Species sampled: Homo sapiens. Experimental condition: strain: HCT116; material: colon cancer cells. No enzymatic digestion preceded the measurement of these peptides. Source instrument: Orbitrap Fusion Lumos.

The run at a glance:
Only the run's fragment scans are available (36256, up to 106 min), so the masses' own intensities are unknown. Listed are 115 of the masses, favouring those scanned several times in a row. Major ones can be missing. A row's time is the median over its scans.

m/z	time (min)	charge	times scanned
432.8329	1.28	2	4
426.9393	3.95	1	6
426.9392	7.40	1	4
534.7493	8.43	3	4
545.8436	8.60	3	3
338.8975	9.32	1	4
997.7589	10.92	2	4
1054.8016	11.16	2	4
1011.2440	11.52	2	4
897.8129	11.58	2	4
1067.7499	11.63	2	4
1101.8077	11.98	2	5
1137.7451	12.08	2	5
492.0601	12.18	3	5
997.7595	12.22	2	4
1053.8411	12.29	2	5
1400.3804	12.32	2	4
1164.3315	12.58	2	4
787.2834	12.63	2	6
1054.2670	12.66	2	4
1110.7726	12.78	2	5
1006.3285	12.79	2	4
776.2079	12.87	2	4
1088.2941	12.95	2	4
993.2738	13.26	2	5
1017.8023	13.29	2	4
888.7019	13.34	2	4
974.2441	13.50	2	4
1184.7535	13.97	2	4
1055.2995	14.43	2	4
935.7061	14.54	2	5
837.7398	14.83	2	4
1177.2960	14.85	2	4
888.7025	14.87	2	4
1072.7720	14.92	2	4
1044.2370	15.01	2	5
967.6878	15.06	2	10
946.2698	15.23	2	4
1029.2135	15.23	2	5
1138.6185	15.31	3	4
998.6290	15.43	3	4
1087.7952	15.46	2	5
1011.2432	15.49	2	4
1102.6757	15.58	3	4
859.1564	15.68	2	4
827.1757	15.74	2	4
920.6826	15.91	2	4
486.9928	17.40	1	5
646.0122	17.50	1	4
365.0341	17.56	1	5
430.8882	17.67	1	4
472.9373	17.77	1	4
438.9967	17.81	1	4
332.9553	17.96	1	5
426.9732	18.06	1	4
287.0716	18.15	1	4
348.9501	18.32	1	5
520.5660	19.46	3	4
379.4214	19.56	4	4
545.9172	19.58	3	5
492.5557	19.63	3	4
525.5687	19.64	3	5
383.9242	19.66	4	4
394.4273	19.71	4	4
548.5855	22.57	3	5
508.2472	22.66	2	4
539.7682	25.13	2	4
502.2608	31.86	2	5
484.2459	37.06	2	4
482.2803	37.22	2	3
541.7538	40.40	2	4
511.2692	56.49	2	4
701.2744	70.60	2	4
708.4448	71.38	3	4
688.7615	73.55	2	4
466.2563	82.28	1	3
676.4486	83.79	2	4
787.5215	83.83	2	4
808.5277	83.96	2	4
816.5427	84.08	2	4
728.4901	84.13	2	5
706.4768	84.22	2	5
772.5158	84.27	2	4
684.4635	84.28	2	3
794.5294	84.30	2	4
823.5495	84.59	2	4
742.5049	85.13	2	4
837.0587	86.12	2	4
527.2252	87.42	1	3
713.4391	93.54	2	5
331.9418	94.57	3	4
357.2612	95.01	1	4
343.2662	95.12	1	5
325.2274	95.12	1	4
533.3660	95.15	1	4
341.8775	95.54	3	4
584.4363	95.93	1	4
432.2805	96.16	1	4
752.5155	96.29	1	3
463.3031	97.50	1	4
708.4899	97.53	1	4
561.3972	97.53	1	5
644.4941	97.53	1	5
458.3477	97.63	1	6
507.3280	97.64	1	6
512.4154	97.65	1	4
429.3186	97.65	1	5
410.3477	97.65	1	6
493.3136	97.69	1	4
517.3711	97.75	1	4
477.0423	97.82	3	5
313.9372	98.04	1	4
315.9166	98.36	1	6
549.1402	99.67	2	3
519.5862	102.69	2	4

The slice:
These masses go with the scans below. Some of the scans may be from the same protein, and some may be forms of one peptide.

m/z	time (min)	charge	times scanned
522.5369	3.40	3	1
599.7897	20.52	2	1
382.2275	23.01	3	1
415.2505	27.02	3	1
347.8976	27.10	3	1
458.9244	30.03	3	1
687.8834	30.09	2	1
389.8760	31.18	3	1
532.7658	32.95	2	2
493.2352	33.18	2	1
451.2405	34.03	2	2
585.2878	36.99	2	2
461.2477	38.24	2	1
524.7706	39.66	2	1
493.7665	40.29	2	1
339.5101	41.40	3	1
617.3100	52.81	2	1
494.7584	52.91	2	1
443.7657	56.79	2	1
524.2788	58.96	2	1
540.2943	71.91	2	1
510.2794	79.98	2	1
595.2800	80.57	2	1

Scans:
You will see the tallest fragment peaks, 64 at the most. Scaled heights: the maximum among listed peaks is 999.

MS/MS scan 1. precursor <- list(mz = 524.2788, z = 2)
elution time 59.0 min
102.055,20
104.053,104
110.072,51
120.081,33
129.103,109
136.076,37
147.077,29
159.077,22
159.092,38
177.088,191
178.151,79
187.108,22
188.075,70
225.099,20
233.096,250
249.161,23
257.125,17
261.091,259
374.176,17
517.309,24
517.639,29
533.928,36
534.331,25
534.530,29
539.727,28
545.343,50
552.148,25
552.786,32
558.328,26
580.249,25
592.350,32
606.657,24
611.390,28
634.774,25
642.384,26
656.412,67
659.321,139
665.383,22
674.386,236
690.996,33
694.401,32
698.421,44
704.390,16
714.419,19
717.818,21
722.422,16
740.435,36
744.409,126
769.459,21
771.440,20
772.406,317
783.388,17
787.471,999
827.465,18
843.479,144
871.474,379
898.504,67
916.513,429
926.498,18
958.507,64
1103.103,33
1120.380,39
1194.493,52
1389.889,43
Rank 1: MELERIVSA
Confidence: confident, 99%
Alternatives: none
Ion assignments: Imm-E 102.06, Imm-M 104.05, y2-H2O 159.08, y2 177.09, int. VS 187.11, a2 233.10, b2 261.09, b3 374.18, y5 545.34, b5 659.32, y6 674.39, a6 744.41, y7-H2O 769.46, b6 772.41, y7 787.47, a7 843.48, b7 871.47, y8-H2O 898.50, y8 916.51, b8 958.51

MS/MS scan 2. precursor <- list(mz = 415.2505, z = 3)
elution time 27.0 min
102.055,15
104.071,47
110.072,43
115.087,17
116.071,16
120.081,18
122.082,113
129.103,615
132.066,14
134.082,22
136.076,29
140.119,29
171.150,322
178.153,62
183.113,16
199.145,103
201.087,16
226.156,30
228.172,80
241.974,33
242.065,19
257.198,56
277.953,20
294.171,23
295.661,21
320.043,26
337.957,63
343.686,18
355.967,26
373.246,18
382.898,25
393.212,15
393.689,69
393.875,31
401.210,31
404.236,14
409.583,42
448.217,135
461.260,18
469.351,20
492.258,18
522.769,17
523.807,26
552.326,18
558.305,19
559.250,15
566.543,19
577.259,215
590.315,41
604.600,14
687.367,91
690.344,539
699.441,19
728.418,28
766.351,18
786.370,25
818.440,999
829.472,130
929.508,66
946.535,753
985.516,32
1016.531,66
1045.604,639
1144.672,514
Rank 1: VVVKKIETRDG
Confidence: confident, 99%
Alternatives: none
Ion assignments: Imm-E 102.06, a2 171.15, b2 199.15, int. VK 228.17, int. KK 257.20, y7-NH3^2 401.21, y4 448.22, int. VKKI 469.35, y5-H2O 559.25, y5 577.26, y6 690.34, y7 818.44, y8-NH3 929.51, y8 946.54, y9 1045.60, y10 1144.67

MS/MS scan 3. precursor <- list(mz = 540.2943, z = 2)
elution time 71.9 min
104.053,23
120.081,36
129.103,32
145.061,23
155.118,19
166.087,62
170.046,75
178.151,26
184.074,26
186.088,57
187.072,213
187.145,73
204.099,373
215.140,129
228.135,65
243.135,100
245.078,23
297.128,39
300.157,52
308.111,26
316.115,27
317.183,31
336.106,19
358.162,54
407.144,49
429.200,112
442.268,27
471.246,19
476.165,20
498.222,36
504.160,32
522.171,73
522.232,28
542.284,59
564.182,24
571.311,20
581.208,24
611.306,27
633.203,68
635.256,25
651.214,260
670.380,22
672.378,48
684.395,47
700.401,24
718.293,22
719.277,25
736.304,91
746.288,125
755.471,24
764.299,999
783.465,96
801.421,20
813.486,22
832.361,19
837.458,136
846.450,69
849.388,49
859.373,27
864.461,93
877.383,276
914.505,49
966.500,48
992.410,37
Rank 1: LEAEKLVMF
Confidence: confident, 98%
Alternatives: none
Ion assignments: Imm-M 104.05, Imm-F 120.08, y1 166.09, a2 215.14, b2 243.14, y2 297.13, b5 571.31, b6 684.40, a7 755.47, b7 783.47, y7 837.46, b8 914.51, y8 966.50

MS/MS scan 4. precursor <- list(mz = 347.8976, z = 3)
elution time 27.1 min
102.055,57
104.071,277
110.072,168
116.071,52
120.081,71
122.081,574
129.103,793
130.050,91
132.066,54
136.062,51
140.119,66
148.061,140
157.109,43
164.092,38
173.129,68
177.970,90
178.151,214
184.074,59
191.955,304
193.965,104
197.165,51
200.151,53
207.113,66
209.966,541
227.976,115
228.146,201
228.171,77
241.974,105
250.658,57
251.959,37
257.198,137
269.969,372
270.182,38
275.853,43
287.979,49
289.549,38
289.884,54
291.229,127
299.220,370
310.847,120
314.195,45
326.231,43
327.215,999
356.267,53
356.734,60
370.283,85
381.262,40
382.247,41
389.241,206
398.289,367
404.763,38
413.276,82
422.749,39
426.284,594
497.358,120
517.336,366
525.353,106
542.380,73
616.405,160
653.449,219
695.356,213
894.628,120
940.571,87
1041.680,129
Rank 1: RAVVVKKIE
Confidence: confident, 99%
Alternatives: none
Ion assignments: Imm-E 102.06, y1-H2O 130.05, y1 148.06, a2 200.15, b2 228.15, y4-NH3^2 250.66, int. AVV 270.18, a3 299.22, b3 327.22, int. VKK 356.27, int. KKI 370.28, y3 389.24, a4 398.29, b4 426.28, a5 497.36, y4 517.34, b5 525.35, y5 616.41, b6 653.45, b8 894.63, parent 1041.68

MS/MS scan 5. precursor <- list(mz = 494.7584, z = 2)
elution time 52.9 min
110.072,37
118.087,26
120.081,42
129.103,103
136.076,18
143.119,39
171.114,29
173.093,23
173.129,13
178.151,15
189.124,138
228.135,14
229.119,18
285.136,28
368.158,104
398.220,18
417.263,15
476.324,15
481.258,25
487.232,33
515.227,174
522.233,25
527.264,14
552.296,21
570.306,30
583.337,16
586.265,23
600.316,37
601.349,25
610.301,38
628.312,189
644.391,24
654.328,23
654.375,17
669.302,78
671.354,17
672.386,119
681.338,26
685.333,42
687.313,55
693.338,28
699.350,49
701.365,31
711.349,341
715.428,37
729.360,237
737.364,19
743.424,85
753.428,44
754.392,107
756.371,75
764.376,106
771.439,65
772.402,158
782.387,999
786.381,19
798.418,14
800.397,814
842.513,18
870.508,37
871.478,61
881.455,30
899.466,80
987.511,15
Rank 1: TEHFLTAVA
Confidence: confident, 99%
Alternatives: none
Ion assignments: Imm-H 110.07, Imm-F 120.08, y2-H2O 171.11, int. TA 173.09, y2 189.12, int. HF 285.14, b3 368.16, int. HFL 398.22, a4 487.23, b4 515.23, int. EHFL 527.26, a5 600.32, b5-H2O 610.30, b5 628.31, a6 701.37, b6-H2O 711.35, b6 729.36, a7 772.40, b7-H2O 782.39, b7 800.40, b8-H2O 881.46, b8 899.47

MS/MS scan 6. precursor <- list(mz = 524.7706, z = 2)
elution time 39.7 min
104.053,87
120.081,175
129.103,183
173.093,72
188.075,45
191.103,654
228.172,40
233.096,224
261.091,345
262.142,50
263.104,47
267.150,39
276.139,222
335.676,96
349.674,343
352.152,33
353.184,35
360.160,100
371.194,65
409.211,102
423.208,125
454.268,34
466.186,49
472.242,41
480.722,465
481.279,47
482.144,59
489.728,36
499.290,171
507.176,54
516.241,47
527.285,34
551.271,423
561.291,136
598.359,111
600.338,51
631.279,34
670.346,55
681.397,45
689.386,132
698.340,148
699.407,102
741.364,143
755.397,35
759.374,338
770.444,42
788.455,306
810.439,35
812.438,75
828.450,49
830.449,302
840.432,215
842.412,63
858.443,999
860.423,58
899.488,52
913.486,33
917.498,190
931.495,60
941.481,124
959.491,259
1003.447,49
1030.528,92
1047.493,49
Rank 1: MEVKPSSVTA
Confidence: confident, 99%
Alternatives: none
Ion assignments: Imm-M 104.05, y2-H2O 173.09, y2 191.10, int. VK 228.17, a2 233.10, b2 261.09, b3 360.16, int. PSSV 371.19, int. EVKP 454.27, int. PSSVT 472.24, y6 561.29, y7 689.39, b7-H2O 741.36, b7 759.37, y8-H2O 770.44, y8 788.46, a8 830.45, b8-H2O 840.43, b8 858.44, y9-H2O 899.49, y9 917.50, a9 931.50, b9-H2O 941.48, b9 959.49

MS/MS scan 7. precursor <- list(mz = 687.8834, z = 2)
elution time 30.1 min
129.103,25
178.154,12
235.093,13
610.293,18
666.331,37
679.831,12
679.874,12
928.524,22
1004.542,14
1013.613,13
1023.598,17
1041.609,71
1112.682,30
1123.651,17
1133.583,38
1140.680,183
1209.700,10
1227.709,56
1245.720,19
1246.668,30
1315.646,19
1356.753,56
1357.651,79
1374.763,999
Rank 1: KIETRDGKLVSE
Confidence: confident, 99%
Alternatives: none
Ion assignments: y2 235.09, b8 928.52, y9 1004.54, a9 1013.61, b9-H2O 1023.60, b9 1041.61, a10 1112.68, b10-NH3 1123.65, y10 1133.58, b10 1140.68, b11-H2O 1209.70, b11 1227.71, y11 1246.67, parent 1374.76

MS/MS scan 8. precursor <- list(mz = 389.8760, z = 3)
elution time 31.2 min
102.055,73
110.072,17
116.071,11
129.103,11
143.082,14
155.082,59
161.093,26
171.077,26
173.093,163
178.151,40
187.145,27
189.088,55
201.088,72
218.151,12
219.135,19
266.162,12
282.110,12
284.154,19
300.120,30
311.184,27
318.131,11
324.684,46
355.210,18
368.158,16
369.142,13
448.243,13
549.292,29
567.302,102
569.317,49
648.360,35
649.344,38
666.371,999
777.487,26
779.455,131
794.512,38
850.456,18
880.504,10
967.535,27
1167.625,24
Rank 1: AESTLPGRHTV
Confidence: confident, 99%
Alternatives: none
Ion assignments: Imm-E 102.06, Imm-H 110.07, int. PG 155.08, int. ST-CO 161.09, int. ST-H2O 171.08, a2 173.09, int. ST 189.09, b2 201.09, y2 219.14, int. EST-H2O 300.12, int. PGR 311.18, int. EST 318.13, y6-H2O^2 324.68, int. PGRH 448.24, int. PGRHT 549.29, y5 569.32, y6-H2O 648.36, y6-NH3 649.34, y6 666.37, y7 779.46, y8 880.50, y9 967.54

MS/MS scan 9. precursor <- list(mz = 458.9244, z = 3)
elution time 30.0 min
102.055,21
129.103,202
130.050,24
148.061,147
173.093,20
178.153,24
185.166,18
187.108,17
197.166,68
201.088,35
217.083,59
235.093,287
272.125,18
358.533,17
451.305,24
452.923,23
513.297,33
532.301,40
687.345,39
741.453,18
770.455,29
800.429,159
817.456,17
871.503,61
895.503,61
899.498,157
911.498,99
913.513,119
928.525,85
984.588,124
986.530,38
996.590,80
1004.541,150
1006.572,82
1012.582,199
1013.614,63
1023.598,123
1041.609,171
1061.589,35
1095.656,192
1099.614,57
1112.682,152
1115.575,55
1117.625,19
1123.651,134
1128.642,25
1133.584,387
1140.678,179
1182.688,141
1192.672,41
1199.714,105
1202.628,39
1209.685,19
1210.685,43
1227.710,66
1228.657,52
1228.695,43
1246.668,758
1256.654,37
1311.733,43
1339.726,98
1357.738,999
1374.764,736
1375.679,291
Same neutral mass as scan 7, at another charge and at about the same time. Shared peaks include that scan's b8, b9, b10, b11, y2, y9, y10 and y11.
Rank 1: KIETRDGKLVSE
Confidence: confident, 99%
Alternatives: none
Ion assignments: Imm-E 102.06, y1-H2O 130.05, y1 148.06, y2-H2O 217.08, y2 235.09, parent-H2O^3 452.92, b7 800.43, b8-NH3 911.50, b8 928.53, y9-H2O 986.53, y9 1004.54, a9 1013.61, b9-H2O 1023.60, b9 1041.61, a10 1112.68, y10-H2O 1115.58, b10-NH3 1123.65, y10 1133.58, b10 1140.68, a11 1199.71, b11-NH3 1210.69, b11 1227.71, y11-H2O 1228.66, y11 1246.67, parent 1374.76

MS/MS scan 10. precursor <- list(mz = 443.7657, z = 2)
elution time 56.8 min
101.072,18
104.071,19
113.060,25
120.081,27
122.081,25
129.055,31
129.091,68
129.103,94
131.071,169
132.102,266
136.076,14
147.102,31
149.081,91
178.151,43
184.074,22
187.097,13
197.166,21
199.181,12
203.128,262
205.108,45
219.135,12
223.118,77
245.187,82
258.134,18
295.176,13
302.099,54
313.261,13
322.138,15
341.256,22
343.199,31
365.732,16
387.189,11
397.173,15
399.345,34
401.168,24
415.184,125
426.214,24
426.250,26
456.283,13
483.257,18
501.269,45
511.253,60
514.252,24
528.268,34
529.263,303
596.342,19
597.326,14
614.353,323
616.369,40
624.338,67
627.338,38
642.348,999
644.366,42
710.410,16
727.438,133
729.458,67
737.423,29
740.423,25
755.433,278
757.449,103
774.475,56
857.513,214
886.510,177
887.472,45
Rank 1: KVDGEIIL
Confidence: confident, 98%
Alternatives: none
Ion assignments: y1 132.10, y2 245.19, int. DGE 302.10, b3 343.20, int. VDGE 401.17, int. DGEI 415.18, a5 501.27, b5-H2O 511.25, b5 529.26, a6 614.35, b6-H2O 624.34, b6 642.35, a7 727.44, b7-H2O 737.42, y7-H2O 740.42, b7 755.43

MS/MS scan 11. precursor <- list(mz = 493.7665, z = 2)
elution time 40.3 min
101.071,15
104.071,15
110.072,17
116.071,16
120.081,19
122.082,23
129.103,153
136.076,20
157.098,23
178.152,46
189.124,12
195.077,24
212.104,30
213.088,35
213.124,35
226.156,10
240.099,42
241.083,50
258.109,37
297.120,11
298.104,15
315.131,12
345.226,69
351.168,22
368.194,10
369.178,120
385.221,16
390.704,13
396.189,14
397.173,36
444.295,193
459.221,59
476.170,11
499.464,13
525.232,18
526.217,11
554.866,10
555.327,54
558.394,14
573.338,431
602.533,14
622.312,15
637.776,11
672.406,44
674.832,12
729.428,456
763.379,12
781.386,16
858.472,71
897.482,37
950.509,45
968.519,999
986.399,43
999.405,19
Rank 1: QEGVEVRVA
Confidence: confident, 99%
Alternatives: none
Ion assignments: a1 101.07, int. GV-CO 129.10, int. GV 157.10, y2 189.12, b2-H2O 240.10, b2-NH3 241.08, b2 258.11, b3-H2O 297.12, b3-NH3 298.10, b3 315.13, y3 345.23, int. EVR 385.22, b7-H2O^2 390.70, b4-H2O 396.19, b4-NH3 397.17, y4 444.30, b5-H2O 525.23, b5-NH3 526.22, y5-H2O 555.33, y5 573.34, y6 672.41, y7 729.43, b7-NH3 781.39, y8 858.47, b8 897.48

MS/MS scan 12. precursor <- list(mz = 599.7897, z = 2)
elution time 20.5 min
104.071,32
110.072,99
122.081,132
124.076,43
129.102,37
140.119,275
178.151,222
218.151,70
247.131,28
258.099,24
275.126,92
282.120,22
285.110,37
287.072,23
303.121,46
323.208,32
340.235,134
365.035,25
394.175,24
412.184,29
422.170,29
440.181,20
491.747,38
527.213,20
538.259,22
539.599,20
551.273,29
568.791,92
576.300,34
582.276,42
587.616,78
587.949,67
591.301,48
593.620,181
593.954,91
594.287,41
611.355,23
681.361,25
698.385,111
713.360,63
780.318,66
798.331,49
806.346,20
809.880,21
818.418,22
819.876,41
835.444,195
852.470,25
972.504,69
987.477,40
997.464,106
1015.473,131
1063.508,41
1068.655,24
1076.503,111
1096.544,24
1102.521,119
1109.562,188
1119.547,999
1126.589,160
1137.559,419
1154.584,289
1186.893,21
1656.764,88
Rank 1: no peptide assigned

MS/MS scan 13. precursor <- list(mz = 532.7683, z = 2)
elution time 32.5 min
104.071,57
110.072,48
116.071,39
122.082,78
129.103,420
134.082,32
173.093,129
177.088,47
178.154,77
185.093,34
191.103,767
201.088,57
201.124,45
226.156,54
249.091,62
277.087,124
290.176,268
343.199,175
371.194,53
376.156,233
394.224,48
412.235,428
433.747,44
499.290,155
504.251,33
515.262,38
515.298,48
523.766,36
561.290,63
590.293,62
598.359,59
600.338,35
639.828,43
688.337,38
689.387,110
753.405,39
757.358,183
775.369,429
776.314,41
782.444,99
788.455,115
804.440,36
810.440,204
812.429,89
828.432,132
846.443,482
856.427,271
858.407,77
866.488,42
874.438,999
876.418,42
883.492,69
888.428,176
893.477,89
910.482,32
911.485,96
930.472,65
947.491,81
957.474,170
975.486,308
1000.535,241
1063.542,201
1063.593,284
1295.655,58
Relative to scan 6, this peptide measures about 16.00 Da heavier. Recurring here: that scan's y2, y6, y7 and y8. Shifted by that mass: that scan's b2 to 277.09, b3 to 376.16, b7 to 775.37, b8 to 874.44, b9 to 975.49.
Rank 1: M(+15.99)EVKPSSVTA
Confidence: confident, 99%
Alternatives: none
Ion assignments: y2-H2O 173.09, int. PS 185.09, y2 191.10, int. VT 201.12, int. KP 226.16, a2 249.09, b2 277.09, int. PSSV 371.19, b3 376.16, b4 504.25, parent-H2O^2 523.77, y6 561.29, b6 688.34, y7 689.39, b7-H2O 757.36, b7 775.37, y8 788.46, b8-CH4SO 810.44, a8 846.44, b8-H2O 856.43, b8 874.44, b9-CH4SO 911.49, a9 947.49, b9-H2O 957.47, b9 975.49

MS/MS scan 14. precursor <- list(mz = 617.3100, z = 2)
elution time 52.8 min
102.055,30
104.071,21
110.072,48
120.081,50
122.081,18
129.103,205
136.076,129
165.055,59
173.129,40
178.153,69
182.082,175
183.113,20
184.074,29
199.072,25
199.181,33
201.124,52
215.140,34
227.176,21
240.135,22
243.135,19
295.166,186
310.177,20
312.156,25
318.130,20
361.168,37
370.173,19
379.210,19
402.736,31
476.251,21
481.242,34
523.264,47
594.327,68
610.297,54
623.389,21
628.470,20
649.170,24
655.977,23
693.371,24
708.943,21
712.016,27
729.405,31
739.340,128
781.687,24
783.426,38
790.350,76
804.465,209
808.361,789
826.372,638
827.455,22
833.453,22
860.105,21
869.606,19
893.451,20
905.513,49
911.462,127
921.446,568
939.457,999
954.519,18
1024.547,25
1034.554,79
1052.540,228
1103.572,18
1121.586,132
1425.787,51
Rank 1: HLQSGSESLLY
Confidence: confident, 99%
Alternatives: none
Ion assignments: Imm-E 102.06, Imm-H 110.07, Imm-Y 136.08, int. SL-CO 173.13, y1 182.08, int. SL-H2O 183.11, int. LL-CO 199.18, int. SL 201.12, int. LL 227.18, y2 295.17, b7-H2O^2 361.17, b7^2 370.17, b3 379.21, b5 523.26, b6 610.30, b7 739.34, b8-H2O 808.36, b8 826.37, a9 911.46, b9-H2O 921.45, b9 939.46, a10 1024.55, b10 1052.54

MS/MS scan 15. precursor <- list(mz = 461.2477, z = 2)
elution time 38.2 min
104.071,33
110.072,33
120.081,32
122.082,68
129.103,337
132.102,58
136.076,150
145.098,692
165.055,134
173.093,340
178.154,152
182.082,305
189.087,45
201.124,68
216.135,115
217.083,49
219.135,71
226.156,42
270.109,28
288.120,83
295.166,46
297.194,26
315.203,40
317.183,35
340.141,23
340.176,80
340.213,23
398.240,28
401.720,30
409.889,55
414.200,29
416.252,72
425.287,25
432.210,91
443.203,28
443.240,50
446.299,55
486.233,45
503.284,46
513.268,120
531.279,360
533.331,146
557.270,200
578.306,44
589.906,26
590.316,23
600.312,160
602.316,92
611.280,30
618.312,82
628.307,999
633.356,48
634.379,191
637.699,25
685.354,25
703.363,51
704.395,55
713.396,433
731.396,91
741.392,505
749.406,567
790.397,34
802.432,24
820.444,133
Rank 1: TADTSKVSL
Confidence: confident, 99%
Alternatives: none
Ion assignments: y1 132.10, a2 145.10, b2 173.09, y2-H2O 201.12, y2 219.14, b3-H2O 270.11, b3 288.12, int. SKV-H2O 297.19, int. SKV 315.20, int. TSK 317.18, y8-H2O^2 401.72, int. TSKV 416.25, int. DTSK 432.21, y4 446.30, y5 533.33, y6 634.38, b7-H2O 685.35, b7 703.36, y7-H2O 731.40, y7 749.41, b8 790.40, y8-H2O 802.43, y8 820.44

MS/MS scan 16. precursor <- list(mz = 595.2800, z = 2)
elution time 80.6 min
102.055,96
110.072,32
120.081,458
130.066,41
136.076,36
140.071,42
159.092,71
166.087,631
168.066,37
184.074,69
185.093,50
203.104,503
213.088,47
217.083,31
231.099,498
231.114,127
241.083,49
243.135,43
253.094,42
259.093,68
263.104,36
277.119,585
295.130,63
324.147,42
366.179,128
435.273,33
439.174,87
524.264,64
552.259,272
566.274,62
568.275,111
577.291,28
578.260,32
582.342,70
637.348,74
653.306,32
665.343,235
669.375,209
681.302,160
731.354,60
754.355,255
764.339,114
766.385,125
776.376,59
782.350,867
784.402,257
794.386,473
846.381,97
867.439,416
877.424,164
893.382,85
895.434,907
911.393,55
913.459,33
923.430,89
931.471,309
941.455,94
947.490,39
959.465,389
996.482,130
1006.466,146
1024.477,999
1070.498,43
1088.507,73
Rank 1: TEIDHWLEF
Confidence: confident, 99%
Alternatives: none
Ion assignments: Imm-E 102.06, Imm-H 110.07, Imm-F 120.08, Imm-W 159.09, y1 166.09, a2 203.10, b2-H2O 213.09, b2 231.10, int. EI 243.14, int. DH 253.09, y2-H2O 277.12, y2 295.13, int. HW 324.15, y5^2 366.18, int. DHW 439.17, int. IDHW 552.26, int. HWLE 566.27, b5-H2O 578.26, y5 731.35, a6 754.36, b6-H2O 764.34, b6 782.35, y6 846.38, a7 867.44, b7-H2O 877.42, b7 895.43, y7-H2O 941.46, y7 959.47, a8 996.48, b8-H2O 1006.47, b8 1024.48, y8-H2O 1070.50, y8 1088.51

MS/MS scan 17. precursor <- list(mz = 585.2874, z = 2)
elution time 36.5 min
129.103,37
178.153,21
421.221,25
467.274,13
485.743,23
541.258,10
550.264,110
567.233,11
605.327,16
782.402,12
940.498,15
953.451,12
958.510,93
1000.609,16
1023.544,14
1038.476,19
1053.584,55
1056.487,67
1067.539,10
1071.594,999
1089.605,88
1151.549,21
Rank 1: unassigned

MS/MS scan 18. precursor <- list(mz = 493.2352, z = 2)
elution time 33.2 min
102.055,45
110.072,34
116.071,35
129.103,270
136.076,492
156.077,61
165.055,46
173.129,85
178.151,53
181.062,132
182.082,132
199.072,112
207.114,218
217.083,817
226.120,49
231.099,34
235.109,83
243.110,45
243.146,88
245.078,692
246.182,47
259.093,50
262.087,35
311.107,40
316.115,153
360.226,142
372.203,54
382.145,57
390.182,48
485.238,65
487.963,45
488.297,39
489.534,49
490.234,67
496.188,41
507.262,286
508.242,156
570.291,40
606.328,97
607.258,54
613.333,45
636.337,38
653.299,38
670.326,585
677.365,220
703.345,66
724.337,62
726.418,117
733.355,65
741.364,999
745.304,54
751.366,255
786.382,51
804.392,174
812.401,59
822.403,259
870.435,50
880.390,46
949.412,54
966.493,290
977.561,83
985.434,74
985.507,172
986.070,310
Rank 1: YADKPAGTY
Confidence: confident, 99%
Alternatives: none
Ion assignments: Imm-Y 136.08, y1 182.08, a2 207.11, int. PAG 226.12, b2 235.11, y5-H2O 490.23, y5 508.24, y6 636.34, b7 703.35, y7-H2O 733.36, y7 751.37, b8-H2O 786.38, b8 804.39, y8 822.40
Likely co-fragmented peptide: DEAYM(+15.99)NKV [z=2] - b2 245.08, y2 246.18, b3 316.12, y3 360.23, y4 507.26, y5 670.33, y6 741.36

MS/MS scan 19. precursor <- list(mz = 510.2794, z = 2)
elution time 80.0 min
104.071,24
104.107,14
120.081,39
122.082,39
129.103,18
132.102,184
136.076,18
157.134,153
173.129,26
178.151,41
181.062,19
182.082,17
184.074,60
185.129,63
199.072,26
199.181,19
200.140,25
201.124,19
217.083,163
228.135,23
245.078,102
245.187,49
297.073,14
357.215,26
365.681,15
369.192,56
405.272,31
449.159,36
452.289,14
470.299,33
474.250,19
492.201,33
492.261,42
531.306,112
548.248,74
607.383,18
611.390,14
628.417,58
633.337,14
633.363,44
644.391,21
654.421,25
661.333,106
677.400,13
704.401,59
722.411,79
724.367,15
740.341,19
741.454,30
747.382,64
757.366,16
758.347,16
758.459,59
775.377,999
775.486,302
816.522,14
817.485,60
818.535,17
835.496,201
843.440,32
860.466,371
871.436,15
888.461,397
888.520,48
Rank 1: DEFRINIL
Confidence: confident, 99%
Alternatives: none
Ion assignments: Imm-F 120.08, y1 132.10, int. IN-CO 200.14, a2 217.08, int. IN 228.14, b2 245.08, y2 245.19, int. FRIN 531.31, b4 548.25, y5-NH3 611.39, y5 628.42, a5 633.34, b5 661.33, a6 747.38, b6-H2O 757.37, b6-NH3 758.35, y6-NH3 758.46, b6 775.38, y6 775.49, a7 860.47, b7-NH3 871.44, b7 888.46
Likely co-fragmented peptide: ALLDKLYAL [z=2] - b2 185.13, y5 607.38, b6 654.42, y6 722.41, b7 817.49, y7 835.50, b8 888.52

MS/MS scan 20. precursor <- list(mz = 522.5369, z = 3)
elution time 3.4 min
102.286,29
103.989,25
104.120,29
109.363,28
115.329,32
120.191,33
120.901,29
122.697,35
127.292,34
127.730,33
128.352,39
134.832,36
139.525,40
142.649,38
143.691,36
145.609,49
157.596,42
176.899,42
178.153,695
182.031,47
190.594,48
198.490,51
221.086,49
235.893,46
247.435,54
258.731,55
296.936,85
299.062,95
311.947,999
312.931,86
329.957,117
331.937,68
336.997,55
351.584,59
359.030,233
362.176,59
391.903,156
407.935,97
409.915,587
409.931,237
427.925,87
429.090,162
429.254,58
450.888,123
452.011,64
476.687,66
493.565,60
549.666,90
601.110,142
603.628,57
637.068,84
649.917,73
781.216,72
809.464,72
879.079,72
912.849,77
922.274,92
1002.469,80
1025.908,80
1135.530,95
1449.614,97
Rank 1: not identified

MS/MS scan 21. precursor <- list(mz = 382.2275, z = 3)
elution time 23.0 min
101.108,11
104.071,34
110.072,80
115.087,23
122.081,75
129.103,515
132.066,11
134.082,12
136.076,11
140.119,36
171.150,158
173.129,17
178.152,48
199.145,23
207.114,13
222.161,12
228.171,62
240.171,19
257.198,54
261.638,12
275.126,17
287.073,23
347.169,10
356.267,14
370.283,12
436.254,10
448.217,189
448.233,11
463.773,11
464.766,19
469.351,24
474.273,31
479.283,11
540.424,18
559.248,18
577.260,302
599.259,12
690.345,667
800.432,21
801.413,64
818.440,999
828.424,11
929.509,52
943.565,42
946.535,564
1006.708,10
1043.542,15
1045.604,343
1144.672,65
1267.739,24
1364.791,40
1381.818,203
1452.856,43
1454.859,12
Compared with scan 2, this peptide measures about 99.07 Da lighter. Recurring here: scan 2's b2, y4, y5, y6, y7, y8 and y9.
Rank 1: VVKKIETRDG
Confidence: confident, 99%
Alternatives: none
Ion assignments: Imm-K 101.11, a2 171.15, b2 199.15, b4^2 228.17, int. KK 257.20, y3 347.17, int. VKK 356.27, int. KKI 370.28, y4 448.22, y8-H2O^2 464.77, int. VKKI 469.35, y5-H2O 559.25, y5 577.26, y6 690.35, y7-H2O 800.43, y7-NH3 801.41, y7 818.44, y8-NH3 929.51, y8 946.54, y9 1045.60, parent 1144.67

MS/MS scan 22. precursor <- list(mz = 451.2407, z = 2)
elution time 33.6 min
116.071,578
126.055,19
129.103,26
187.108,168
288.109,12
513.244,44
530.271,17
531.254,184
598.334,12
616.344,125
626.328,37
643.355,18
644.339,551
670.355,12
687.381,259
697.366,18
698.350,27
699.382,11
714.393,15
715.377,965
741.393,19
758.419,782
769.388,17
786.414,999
Rank 1: RETGSIAAP
Confidence: confident, 99%
Alternatives: none
Ion assignments: y1 116.07, y2 187.11, b5-H2O 513.24, b5 531.25, a6 616.34, b6-H2O 626.33, b6 644.34, a7 687.38, b7-H2O 697.37, b7-NH3 698.35, b7 715.38, a8 758.42, b8-NH3 769.39, b8 786.41

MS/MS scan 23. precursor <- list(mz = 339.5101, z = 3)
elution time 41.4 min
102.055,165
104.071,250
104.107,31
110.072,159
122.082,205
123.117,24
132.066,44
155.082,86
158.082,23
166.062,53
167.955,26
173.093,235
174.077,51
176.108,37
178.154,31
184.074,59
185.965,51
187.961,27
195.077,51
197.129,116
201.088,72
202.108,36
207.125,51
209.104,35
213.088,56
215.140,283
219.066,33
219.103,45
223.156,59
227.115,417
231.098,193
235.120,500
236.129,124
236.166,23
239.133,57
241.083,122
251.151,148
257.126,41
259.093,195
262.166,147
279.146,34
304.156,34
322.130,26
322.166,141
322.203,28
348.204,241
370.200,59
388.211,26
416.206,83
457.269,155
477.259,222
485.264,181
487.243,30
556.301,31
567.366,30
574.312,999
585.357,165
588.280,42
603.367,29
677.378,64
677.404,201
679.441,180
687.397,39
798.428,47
Rank 1: AEELPHIHA
Confidence: confident, 99%
Alternatives: none
Ion assignments: Imm-E 102.06, Imm-H 110.07, a2 173.09, b2 201.09, y2-H2O 209.10, y2 227.12, y4^2 239.13, int. LPH 348.20, int. HIH 388.21, y4 477.26, int. PHIH 485.26, y5 574.31, y6 687.40, y7-H2O 798.43

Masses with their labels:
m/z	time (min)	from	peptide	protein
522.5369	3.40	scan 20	not assigned	-
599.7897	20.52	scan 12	not assigned	-
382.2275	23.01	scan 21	VVKKIETRDG	KRT8 (or a close relative)
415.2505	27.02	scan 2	VVVKKIETRDG	KRT8 (or a close relative)
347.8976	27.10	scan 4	RAVVVKKIE	KRT8 (or a close relative)
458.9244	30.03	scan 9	KIETRDGKLVSE	KRT8 (or a close relative)
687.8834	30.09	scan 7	KIETRDGKLVSE	KRT8 (or a close relative)
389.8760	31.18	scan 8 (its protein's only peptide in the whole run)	AESTLPGRHTV	METTL23 (rests on one peptide)
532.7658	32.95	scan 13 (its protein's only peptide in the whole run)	M(+15.99)EVKPSSVTA	BTG3 (rests on one peptide)
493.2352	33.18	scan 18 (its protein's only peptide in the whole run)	YADKPAGTY	ABCA2 (rests on one peptide)
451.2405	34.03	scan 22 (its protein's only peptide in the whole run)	RETGSIAAP	MBTD1 (rests on one peptide)
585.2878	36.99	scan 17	not assigned	-
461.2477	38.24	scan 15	TADTSKVSL	HMGCR
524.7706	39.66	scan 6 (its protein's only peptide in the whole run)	MEVKPSSVTA	BTG3 (rests on one peptide)
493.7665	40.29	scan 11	QEGVEVRVA	UXS1
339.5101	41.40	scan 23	AEELPHIHA	BOLA2
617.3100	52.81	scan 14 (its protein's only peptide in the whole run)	HLQSGSESLLY	ANAPC4 (rests on one peptide)
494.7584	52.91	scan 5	TEHFLTAVA	GNL3L
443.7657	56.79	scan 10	KVDGEIIL	ASNS
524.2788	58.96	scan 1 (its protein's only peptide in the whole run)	MELERIVSA	CUEDC2 (rests on one peptide)
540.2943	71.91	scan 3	LEAEKLVMF	SCD
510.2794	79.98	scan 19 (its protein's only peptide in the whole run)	DEFRINIL	C19orf44 (rests on one peptide)
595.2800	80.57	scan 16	TEIDHWLEF	EPRS1

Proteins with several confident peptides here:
- Scans 2, 4, 7, 9 and 21: 4 peptides of Keratin, type II cytoskeletal 8 (KRT8, P05787). These scans cover residues 459-476 of its 483 residues.